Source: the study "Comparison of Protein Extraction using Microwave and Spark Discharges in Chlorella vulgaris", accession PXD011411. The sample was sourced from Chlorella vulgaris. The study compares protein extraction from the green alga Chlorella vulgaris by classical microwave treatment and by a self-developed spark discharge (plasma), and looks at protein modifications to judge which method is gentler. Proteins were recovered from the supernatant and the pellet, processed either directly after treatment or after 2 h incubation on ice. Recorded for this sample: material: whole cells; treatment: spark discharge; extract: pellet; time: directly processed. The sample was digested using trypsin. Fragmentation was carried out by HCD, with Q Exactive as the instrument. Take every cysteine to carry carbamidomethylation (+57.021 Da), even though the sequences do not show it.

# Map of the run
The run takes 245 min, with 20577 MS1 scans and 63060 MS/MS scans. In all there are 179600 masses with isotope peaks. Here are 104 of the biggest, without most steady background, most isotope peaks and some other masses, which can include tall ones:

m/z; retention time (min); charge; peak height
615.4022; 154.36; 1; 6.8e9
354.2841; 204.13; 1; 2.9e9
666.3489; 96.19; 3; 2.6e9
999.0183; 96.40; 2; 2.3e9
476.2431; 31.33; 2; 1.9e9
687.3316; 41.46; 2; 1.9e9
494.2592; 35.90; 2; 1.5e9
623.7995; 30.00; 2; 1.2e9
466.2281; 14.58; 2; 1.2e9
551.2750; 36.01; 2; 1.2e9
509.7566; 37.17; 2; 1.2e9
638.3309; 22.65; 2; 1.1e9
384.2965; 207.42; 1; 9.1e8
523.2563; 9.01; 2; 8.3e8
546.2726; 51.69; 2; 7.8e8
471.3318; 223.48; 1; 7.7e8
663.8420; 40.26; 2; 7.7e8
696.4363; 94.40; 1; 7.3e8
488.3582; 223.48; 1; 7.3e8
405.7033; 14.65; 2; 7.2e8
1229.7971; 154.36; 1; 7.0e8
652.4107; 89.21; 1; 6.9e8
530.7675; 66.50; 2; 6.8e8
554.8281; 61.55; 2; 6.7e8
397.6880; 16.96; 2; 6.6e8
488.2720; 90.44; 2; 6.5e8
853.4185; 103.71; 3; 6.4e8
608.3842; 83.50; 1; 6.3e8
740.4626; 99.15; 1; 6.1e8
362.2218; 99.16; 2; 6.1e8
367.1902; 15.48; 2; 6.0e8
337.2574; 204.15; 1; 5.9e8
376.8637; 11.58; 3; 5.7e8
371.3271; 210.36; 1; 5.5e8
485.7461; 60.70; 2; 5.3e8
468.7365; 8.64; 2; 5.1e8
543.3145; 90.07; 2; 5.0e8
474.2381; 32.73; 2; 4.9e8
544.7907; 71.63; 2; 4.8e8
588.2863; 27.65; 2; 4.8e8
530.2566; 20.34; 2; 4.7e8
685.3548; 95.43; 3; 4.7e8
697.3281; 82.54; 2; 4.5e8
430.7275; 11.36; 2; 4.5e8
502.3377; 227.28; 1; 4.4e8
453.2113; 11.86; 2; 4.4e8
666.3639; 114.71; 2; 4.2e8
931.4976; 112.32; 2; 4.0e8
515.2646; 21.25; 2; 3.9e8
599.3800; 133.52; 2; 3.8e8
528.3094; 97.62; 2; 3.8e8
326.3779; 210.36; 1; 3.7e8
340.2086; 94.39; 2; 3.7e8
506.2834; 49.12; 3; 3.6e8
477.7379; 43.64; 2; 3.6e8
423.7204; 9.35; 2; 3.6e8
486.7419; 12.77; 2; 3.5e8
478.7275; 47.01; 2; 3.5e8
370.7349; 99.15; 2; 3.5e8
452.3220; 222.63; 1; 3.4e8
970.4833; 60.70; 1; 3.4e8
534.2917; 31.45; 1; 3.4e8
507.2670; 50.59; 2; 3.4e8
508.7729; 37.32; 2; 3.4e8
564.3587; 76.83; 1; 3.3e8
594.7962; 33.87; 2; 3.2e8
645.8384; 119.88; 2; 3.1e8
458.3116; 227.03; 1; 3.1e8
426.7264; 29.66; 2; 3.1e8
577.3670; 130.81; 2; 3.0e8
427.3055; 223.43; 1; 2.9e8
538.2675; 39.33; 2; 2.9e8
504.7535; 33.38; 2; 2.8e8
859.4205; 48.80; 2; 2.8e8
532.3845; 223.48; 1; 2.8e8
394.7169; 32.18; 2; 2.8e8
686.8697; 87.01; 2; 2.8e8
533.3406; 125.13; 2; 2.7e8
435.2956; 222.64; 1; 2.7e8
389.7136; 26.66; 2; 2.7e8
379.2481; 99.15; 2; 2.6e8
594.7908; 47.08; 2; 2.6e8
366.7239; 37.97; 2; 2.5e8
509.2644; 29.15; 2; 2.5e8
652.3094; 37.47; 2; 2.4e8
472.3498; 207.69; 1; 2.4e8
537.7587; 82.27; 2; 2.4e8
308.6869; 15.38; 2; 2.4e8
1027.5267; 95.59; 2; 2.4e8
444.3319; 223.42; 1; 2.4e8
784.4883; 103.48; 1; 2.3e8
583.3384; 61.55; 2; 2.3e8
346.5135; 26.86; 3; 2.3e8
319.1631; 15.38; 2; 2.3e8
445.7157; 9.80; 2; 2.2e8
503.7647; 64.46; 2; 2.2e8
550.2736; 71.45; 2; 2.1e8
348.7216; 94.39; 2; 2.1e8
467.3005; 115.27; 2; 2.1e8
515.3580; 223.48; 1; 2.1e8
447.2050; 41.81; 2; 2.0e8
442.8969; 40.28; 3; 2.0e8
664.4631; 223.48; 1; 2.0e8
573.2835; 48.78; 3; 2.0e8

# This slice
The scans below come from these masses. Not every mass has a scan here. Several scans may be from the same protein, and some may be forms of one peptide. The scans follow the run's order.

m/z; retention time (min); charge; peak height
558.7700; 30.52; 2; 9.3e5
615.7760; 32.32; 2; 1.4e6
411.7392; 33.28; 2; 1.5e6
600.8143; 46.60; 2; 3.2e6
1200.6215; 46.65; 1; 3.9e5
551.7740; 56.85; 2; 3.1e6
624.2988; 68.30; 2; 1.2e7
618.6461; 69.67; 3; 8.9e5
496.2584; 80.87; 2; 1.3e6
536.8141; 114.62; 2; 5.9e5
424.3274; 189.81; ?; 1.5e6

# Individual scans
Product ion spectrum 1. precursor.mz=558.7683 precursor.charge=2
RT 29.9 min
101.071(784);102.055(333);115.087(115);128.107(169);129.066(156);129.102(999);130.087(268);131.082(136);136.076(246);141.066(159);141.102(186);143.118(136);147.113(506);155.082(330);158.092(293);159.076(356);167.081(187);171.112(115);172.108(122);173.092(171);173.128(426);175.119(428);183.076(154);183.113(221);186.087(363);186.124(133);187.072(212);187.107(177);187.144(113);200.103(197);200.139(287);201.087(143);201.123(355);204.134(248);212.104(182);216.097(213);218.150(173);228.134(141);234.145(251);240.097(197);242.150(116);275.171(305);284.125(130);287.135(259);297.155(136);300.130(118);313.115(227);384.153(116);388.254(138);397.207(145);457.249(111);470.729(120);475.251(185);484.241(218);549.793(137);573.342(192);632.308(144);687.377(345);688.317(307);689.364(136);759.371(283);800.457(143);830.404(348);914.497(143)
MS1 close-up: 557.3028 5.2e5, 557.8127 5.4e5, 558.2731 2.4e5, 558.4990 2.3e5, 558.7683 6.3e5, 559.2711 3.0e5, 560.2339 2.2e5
Identified fragments: 147.113: y1 +K; 234.145: y2 +S; 397.207: y3 +Y; 484.241: y4 +S; 759.371: y7 +AGF; 830.404: y8 +A; 159.076: b2 +TG; 287.135: b3 +Q; 129.102: y1-H2O; 130.087: y1-NH3; 470.729: y9-H2O++; 141.066: b2-H2O; 131.082: a2; 200.103: AAG internal; 101.071: Q immonium; 136.076: Y immonium
Interpretation: TGQAAGFSYSK
Assignment confidence: very high, 99%
Source protein: Cytochrome c domain-containing protein (D9Q98_002871, A0A9D4YZP3)

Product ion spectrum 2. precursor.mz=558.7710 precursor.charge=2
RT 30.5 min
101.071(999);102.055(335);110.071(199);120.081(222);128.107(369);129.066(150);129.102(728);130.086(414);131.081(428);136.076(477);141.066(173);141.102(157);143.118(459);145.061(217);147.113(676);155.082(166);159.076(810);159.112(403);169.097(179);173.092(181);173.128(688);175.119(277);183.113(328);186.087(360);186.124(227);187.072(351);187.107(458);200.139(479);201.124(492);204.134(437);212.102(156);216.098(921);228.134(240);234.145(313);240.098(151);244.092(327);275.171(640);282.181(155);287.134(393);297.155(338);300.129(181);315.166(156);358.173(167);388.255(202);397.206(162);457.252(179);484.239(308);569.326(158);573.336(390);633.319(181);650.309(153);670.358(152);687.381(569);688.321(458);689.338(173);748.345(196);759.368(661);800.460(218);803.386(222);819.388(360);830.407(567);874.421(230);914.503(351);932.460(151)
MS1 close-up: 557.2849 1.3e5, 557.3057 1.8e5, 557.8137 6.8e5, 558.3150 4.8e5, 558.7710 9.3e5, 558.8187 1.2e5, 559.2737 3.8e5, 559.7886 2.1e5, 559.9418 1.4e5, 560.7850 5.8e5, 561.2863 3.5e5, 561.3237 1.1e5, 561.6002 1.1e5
Same precursor as scan 1. Shared peaks include that scan's b2, b3, y1, y2, y3, y4, y7 and y8.
Identified fragments: 147.113: y1 +K; 234.145: y2 +S; 397.206: y3 +Y; 484.239: y4 +S; 688.321: y6 +GF; 759.368: y7 +A; 830.407: y8 +A; 159.076: b2 +TG; 287.134: b3 +Q; 358.173: b4 +A; 129.102: y1-H2O; 130.086: y1-NH3; 141.066: b2-H2O; 131.081: a2; 101.071: Q immonium; 120.081: F immonium; 136.076: Y immonium
Interpretation: TGQAAGFSYSK
Assignment confidence: very high, 99%
Source protein: Cytochrome c domain-containing protein (D9Q98_002871, A0A9D4YZP3)

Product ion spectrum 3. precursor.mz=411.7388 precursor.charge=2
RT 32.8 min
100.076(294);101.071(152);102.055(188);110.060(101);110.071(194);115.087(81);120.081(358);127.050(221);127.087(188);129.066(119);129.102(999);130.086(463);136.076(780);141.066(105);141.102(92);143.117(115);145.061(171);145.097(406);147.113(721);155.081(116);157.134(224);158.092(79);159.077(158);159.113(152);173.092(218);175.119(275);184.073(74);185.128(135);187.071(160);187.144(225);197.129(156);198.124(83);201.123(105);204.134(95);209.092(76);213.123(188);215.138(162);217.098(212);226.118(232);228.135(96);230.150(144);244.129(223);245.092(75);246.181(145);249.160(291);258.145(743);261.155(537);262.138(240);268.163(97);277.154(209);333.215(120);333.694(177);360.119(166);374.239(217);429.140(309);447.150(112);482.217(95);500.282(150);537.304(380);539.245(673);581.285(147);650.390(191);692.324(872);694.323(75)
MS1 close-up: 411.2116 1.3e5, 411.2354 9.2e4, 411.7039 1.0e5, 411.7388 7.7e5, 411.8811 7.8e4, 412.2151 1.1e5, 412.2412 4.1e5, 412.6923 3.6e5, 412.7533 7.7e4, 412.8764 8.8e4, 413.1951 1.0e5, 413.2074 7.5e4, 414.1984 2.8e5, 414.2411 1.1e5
Identified fragments: 147.113: y1 +K; 261.155: y2 +N; 374.239: y3 +I; 537.304: y4 +Y; 650.390: y5 +L; 173.092: b2 +AT; 129.102: y1-H2O; 130.086: y1-NH3; 244.129: y2-NH3; 155.081: b2-H2O; 268.163: b3-H2O; 145.097: a2; 136.076: Y immonium
Interpretation: ATLYINK
Assignment confidence: very high, 98%
Source protein: Reticulon-like protein (D9Q98_000709, A0A9D4TYJ8)

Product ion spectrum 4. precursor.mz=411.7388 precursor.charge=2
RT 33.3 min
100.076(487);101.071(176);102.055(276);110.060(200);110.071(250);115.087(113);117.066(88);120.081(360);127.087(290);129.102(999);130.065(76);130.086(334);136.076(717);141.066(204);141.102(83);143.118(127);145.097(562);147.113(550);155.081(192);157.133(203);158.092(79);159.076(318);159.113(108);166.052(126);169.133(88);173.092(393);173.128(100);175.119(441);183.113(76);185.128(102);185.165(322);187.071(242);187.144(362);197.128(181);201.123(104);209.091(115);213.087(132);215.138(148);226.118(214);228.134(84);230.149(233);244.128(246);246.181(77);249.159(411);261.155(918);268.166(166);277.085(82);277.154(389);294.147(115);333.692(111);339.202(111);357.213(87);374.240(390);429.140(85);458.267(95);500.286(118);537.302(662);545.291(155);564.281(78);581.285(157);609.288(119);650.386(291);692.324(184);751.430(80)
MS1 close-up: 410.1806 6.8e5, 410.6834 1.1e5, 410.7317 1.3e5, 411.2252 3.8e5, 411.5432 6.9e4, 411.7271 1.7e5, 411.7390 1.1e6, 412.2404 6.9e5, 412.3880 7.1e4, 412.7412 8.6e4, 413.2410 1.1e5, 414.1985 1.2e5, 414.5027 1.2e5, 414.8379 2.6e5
Same precursor as scan 3. Shared peaks include that scan's b2, y1, y2, y3, y4 and y5.
Identified fragments: 147.113: y1 +K; 261.155: y2 +N; 374.240: y3 +I; 537.302: y4 +Y; 650.386: y5 +L; 751.430: y6 +T; 173.092: b2 +AT; 129.102: y1-H2O; 130.086: y1-NH3; 244.128: y2-NH3; 357.213: y3-NH3; 155.081: b2-H2O; 268.166: b3-H2O; 145.097: a2; 136.076: Y immonium
Interpretation: ATLYINK
Assignment confidence: very high, 99%
Source protein: Reticulon-like protein (D9Q98_000709, A0A9D4TYJ8)

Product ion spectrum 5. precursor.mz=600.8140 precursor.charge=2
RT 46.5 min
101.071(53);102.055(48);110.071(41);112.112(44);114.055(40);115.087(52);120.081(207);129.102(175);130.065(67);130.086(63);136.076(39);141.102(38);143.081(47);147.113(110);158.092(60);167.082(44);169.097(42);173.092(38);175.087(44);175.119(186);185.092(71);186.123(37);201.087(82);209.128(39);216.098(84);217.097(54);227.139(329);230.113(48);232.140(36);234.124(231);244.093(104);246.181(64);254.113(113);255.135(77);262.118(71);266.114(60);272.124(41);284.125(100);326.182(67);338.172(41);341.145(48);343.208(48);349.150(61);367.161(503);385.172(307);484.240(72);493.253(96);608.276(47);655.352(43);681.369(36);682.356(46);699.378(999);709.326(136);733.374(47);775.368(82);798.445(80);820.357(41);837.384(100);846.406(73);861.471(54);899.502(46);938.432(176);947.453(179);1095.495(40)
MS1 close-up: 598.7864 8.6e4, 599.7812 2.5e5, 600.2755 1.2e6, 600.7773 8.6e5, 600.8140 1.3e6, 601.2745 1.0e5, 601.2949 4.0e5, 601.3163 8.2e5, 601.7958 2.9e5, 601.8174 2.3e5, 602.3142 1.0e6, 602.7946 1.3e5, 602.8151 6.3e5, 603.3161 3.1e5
Identified fragments: 175.119: y1 +R; 343.208: y3 +PA; 699.378: y7; 798.445: y8 +V; 899.502: y9 +T; 114.055: b1 +[Acetyl]-A; 201.087: b2 +S; 158.092: y1-NH3; 326.182: y3-NH3; 681.369: y7-H2O; 682.356: y7-NH3; 284.125: b3-H2O; 385.172: b4-H2O; 484.240: b5-H2O; 173.092: a2
Interpretation: [Acetyl]-ASTTVPSATPAR
Assignment confidence: very high, 99%
Source protein: Reticulon-like protein (D9Q98_000709, A0A9D4TYJ8)

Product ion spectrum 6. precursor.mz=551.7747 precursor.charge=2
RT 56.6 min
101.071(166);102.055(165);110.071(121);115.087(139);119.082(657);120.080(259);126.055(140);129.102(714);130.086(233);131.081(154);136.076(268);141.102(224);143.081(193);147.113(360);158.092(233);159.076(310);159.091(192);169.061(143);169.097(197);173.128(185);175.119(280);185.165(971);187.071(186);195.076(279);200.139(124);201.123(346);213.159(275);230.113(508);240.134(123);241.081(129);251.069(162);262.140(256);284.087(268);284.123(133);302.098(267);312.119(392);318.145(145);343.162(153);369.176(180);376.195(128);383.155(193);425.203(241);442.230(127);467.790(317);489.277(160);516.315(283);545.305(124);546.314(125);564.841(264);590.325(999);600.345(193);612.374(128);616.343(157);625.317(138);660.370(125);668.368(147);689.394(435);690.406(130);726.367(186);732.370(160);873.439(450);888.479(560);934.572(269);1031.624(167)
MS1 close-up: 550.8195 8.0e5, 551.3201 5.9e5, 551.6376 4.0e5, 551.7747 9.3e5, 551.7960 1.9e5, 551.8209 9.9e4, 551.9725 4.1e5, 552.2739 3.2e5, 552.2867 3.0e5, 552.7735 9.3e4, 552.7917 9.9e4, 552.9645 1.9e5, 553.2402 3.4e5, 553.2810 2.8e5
Identified fragments: 147.113: y1 +K; 262.140: y2 +D; 425.203: y3 +Y; 625.317: y5 +SL; 726.367: y6 +T; 873.439: y7 +F; 230.113: b2 +TQ; 129.102: y1-H2O; 130.086: y1-NH3; 101.071: Q immonium; 120.080: F immonium; 136.076: Y immonium
Interpretation: TQFTSLYDK
Assignment confidence: very high, 99%
Source protein: Reticulon-like protein (D9Q98_000709, A0A9D4TYJ8)

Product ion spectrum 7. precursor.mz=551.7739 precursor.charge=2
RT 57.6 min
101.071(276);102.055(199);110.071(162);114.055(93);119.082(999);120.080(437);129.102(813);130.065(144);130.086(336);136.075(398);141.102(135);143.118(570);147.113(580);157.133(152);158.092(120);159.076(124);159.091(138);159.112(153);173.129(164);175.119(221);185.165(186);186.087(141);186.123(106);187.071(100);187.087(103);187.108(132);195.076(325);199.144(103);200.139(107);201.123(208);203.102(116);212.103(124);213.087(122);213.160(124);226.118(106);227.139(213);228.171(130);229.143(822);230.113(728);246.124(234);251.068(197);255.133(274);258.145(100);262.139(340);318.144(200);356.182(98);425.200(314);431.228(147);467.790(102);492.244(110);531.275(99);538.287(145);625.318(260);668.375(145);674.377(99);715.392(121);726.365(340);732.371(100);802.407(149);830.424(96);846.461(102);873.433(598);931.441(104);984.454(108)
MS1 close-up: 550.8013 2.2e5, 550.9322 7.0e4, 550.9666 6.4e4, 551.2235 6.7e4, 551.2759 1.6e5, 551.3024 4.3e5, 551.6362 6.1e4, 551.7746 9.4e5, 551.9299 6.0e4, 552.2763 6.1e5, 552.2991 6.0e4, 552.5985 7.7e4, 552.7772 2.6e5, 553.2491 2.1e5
The same precursor as scan 6. Recurring here: scan 6's b2, y1, y2, y3, y5, y6 and y7.
Identified fragments: 147.113: y1 +K; 262.139: y2 +D; 425.200: y3 +Y; 538.287: y4 +L; 625.318: y5 +S; 726.365: y6 +T; 873.433: y7 +F; 230.113: b2 +TQ; 129.102: y1-H2O; 130.086: y1-NH3; 492.244: y8-H2O++; 212.103: b2-H2O; 213.087: b2-NH3; 101.071: Q immonium; 120.080: F immonium; 136.075: Y immonium
Interpretation: TQFTSLYDK
Assignment confidence: very high, 99%
Source protein: Reticulon-like protein (D9Q98_000709, A0A9D4TYJ8)

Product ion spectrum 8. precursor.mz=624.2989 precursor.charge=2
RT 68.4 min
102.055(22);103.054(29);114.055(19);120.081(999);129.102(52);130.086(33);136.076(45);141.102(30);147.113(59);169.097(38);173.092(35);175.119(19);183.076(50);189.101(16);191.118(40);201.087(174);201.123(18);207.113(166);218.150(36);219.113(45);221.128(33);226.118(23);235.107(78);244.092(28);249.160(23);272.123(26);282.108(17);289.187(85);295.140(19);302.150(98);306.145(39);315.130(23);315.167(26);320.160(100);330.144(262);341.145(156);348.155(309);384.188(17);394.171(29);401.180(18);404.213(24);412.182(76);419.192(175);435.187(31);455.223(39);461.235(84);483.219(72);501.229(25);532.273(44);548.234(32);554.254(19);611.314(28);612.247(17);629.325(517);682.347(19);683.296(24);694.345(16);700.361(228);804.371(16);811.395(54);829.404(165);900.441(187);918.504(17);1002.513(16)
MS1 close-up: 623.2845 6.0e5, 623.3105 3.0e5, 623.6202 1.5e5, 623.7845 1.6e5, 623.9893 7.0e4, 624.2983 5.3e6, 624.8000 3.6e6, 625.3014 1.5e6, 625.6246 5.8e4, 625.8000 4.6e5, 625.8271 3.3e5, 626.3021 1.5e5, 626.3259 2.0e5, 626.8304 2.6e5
Identified fragments: 147.113: y1 +K; 218.150: y2 +A; 289.187: y3 +A; 404.213: y4 +D; 461.235: y5 +G; 532.273: y6 +A; 629.325: y7 +P; 315.167: y7++; 700.361: y8 +A; 829.404: y9 +E; 900.441: y10 +A; 114.055: b1 +[Acetyl]-A; 201.087: b2 +S; 348.155: b3 +F; 419.192: b4 +A; 548.234: b5 +E; 129.102: y1-H2O; 130.086: y1-NH3; 201.123: y2-NH3; 611.314: y7-H2O; 682.347: y8-H2O; 811.395: y9-H2O; 183.076: b2-H2O; 330.144: b3-H2O; 401.180: b4-H2O; 173.092: a2; 320.160: a3; 141.102: AP-CO internal; 169.097: AP internal; 191.118: FA-CO internal; 207.113: SF-CO internal; 219.113: FA internal; 226.118: PAG internal; 235.107: SF internal; 244.092: AGD internal; 272.123: AEA internal; 306.145: SFA internal; 315.130: AGDA internal; 341.145: PAGD internal; 412.182: PAGDA internal; 435.187: SFAE internal; 483.219: PAGDAA internal; 102.055: E immonium; 120.081: F immonium
Interpretation: [Acetyl]-ASFAEAPAGDAAK
Assignment confidence: very high, 99%
Source protein: Cytochrome c domain-containing protein (D9Q98_002871, A0A9D4YZP3)

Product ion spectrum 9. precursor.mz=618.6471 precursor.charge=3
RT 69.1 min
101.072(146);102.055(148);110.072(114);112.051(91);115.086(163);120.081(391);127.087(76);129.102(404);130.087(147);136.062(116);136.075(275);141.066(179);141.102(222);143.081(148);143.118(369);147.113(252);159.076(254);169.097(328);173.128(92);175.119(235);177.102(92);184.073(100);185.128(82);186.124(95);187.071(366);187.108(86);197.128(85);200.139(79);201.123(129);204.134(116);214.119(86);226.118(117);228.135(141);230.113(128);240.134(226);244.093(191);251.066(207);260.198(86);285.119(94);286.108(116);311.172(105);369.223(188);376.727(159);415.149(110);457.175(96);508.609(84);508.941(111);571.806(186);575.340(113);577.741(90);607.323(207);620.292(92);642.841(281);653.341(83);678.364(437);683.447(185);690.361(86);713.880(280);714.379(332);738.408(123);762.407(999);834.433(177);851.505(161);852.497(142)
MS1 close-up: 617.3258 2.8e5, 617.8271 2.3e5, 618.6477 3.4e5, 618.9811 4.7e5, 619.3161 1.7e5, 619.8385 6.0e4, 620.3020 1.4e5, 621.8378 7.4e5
Identified fragments: 175.119: y1 +R; 369.223: y3 +PP; 376.727: y6++ +VQR; 571.806: y10++; 607.323: y11++ +A; 642.841: y12++ +A; 678.364: y13++ +A; 713.880: y14++ +A; 762.407: y15++ +P; 834.433: y17++ +GS; 187.071: b2 +AD; 244.093: b3 +G; 159.076: a2; 214.119: AAA internal; 240.134: PAA internal; 311.172: PAAA internal; 101.072: Q immonium; 120.081: F immonium; 714.379: y14++ isotope
Interpretation: ADGSPAAAAGFADVQRPPR
Assignment confidence: very high, 99%
Source protein: Alpha-amylase (D9Q98_005879, A0A9D4TXN9)

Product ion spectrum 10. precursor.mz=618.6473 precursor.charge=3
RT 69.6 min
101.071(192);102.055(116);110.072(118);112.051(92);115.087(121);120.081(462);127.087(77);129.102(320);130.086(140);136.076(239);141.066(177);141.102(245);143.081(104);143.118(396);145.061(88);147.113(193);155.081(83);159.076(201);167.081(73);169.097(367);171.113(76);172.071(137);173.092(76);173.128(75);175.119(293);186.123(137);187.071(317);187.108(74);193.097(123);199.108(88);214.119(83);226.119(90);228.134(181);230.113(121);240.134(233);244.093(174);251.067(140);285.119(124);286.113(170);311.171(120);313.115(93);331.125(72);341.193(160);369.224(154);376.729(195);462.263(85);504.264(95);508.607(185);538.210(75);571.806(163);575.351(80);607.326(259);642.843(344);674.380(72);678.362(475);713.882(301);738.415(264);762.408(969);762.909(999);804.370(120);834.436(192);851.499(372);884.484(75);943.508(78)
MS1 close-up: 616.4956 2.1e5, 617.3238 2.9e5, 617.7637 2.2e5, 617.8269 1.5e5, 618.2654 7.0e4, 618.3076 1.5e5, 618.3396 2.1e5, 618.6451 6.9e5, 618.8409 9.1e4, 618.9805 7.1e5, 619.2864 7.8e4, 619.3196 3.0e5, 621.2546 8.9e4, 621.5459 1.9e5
The same precursor as scan 9. Recurring here: scan 9's y6++, y10++, y11++, y12++, y13++, y14++, y15++ and y17++.
Identified fragments: 175.119: y1 +R; 369.224: y3 +PP; 376.729: y6++ +VQR; 571.806: y10++; 607.326: y11++ +A; 642.843: y12++ +A; 678.362: y13++ +A; 713.882: y14++ +A; 762.408: y15++ +P; 834.436: y17++ +GS; 187.071: b2 +AD; 244.093: b3 +G; 331.125: b4 +S; 313.115: b4-H2O; 159.076: a2; 214.119: AAA internal; 240.134: PAA internal; 311.171: PAAA internal; 101.071: Q immonium; 120.081: F immonium; 762.909: y15++ isotope
Interpretation: ADGSPAAAAGFADVQRPPR
Assignment confidence: very high, 99%
Source protein: Alpha-amylase (D9Q98_005879, A0A9D4TXN9)

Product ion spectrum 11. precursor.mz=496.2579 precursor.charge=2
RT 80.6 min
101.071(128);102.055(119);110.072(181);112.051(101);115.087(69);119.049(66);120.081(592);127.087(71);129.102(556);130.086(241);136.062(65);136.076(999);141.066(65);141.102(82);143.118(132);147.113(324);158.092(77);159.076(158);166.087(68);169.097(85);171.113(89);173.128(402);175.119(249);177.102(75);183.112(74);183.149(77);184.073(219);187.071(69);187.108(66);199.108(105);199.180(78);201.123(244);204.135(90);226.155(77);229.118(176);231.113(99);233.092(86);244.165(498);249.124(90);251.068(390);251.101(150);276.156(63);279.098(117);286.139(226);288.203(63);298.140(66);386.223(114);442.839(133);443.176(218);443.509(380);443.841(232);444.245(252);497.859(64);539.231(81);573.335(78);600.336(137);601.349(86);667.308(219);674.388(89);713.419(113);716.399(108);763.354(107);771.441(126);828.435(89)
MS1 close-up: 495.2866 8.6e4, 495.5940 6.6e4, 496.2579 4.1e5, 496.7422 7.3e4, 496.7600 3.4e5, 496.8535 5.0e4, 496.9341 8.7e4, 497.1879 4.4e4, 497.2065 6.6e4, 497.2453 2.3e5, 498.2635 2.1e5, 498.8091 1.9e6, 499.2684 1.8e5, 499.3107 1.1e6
Identified fragments: 147.113: y1 +K; 244.165: y2 +P; 600.336: y6; 713.419: y7 +I; 279.098: b2 +YD; 129.102: y1-H2O; 130.086: y1-NH3; 226.155: y2-H2O; 251.101: a2; 286.139: DIG internal; 136.076: Y immonium
Interpretation: YDIGDLAPK
Assignment confidence: very high, 99%
Source protein: Alpha-amylase (D9Q98_005879, A0A9D4TXN9)

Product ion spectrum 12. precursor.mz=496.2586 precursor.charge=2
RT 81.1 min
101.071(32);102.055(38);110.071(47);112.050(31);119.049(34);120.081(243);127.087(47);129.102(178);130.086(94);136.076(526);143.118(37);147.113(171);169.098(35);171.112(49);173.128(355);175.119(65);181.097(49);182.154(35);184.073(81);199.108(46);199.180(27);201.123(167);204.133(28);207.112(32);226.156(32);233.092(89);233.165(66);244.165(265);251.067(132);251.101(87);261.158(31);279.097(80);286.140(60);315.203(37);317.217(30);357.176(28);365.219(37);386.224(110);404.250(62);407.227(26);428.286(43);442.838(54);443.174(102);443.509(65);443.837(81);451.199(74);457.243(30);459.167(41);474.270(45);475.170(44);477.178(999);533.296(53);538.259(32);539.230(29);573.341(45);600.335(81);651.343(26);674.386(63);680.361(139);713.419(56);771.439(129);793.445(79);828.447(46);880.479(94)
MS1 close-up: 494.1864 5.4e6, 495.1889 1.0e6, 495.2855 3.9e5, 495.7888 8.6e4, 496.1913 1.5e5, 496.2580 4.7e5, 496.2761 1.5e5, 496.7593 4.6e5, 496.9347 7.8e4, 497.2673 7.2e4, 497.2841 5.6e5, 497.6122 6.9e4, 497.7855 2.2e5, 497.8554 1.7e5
The same precursor as scan 11. Shared peaks include that scan's b2, y1, y2, y6 and y7.
Identified fragments: 147.113: y1 +K; 244.165: y2 +P; 315.203: y3 +A; 428.286: y4 +L; 600.335: y6 +GD; 713.419: y7 +I; 828.447: y8 +D; 279.097: b2 +YD; 129.102: y1-H2O; 130.086: y1-NH3; 226.156: y2-H2O; 251.101: a2; 286.140: DIG internal; 357.176: GDLA internal; 136.076: Y immonium
Interpretation: YDIGDLAPK
Assignment confidence: very high, 99%
Source protein: Alpha-amylase (D9Q98_005879, A0A9D4TXN9)

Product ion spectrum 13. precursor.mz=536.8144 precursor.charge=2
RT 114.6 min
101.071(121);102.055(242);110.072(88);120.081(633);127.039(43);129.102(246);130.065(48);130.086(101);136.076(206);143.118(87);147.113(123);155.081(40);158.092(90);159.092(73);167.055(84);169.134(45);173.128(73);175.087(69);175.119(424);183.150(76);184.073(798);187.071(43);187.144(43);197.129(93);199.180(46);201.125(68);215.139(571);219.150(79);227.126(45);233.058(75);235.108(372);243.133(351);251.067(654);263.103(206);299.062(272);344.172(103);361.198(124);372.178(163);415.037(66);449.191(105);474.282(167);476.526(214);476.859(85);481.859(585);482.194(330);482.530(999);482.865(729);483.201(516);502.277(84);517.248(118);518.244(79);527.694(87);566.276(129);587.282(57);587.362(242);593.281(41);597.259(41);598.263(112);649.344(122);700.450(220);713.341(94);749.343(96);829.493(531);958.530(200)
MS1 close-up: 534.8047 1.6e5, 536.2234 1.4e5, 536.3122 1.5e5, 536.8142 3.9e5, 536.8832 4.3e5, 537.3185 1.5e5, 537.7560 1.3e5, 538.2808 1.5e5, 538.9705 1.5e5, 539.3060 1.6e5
Identified fragments: 175.119: y1 +R; 361.198: y2 +W; 474.282: y3 +L; 587.362: y4 +L; 700.450: y5 +L; 829.493: y6 +E; 958.530: y7 +E; 243.133: b2 +LE; 372.178: b3 +E; 158.092: y1-NH3; 344.172: y2-NH3; 215.139: a2; 102.055: E immonium; 159.092: W immonium
Interpretation: LEELLLWR picked at isotope +1
Assignment confidence: very high, 99%
Source protein: Reticulon-like protein (D9Q98_000709, A0A9D4TYJ8)

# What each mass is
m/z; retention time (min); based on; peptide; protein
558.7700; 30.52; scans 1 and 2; TGQAAGFSYSK; Cytochrome c domain-containing protein (A0A9D4YZP3)
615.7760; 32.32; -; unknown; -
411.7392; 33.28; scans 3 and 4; ATLYINK; Reticulon-like protein (A0A9D4TYJ8)
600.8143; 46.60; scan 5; [Acetyl]-ASTTVPSATPAR; Reticulon-like protein (A0A9D4TYJ8)
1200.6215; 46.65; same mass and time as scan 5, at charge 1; [Acetyl]-ASTTVPSATPAR; Reticulon-like protein (A0A9D4TYJ8)
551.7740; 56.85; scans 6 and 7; TQFTSLYDK; Reticulon-like protein (A0A9D4TYJ8)
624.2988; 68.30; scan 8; [Acetyl]-ASFAEAPAGDAAK; Cytochrome c domain-containing protein (A0A9D4YZP3)
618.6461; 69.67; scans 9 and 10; ADGSPAAAAGFADVQRPPR; Alpha-amylase (A0A9D4TXN9)
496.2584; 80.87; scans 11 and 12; YDIGDLAPK; Alpha-amylase (A0A9D4TXN9)
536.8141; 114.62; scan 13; LEELLLWR picked at isotope +1; Reticulon-like protein (A0A9D4TYJ8)
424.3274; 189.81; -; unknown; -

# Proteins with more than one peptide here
- Scans 1, 2 and 8: 2 peptides of Cytochrome c domain-containing protein (D9Q98_002871, A0A9D4YZP3). These scans cover residues 2-14 and 49-59 of its 114 residues.
- Scans 3, 4, 5, 6, 7 and 13: 4 peptides of Reticulon-like protein (D9Q98_000709, A0A9D4TYJ8). These scans cover residues 2-13, 24-31, 109-115 and 185-193 of its 219 residues.
- Scans 9, 10, 11 and 12: 2 peptides of Alpha-amylase (D9Q98_005879, A0A9D4TXN9). These scans cover residues 55-73 and 454-462 of its 482 residues.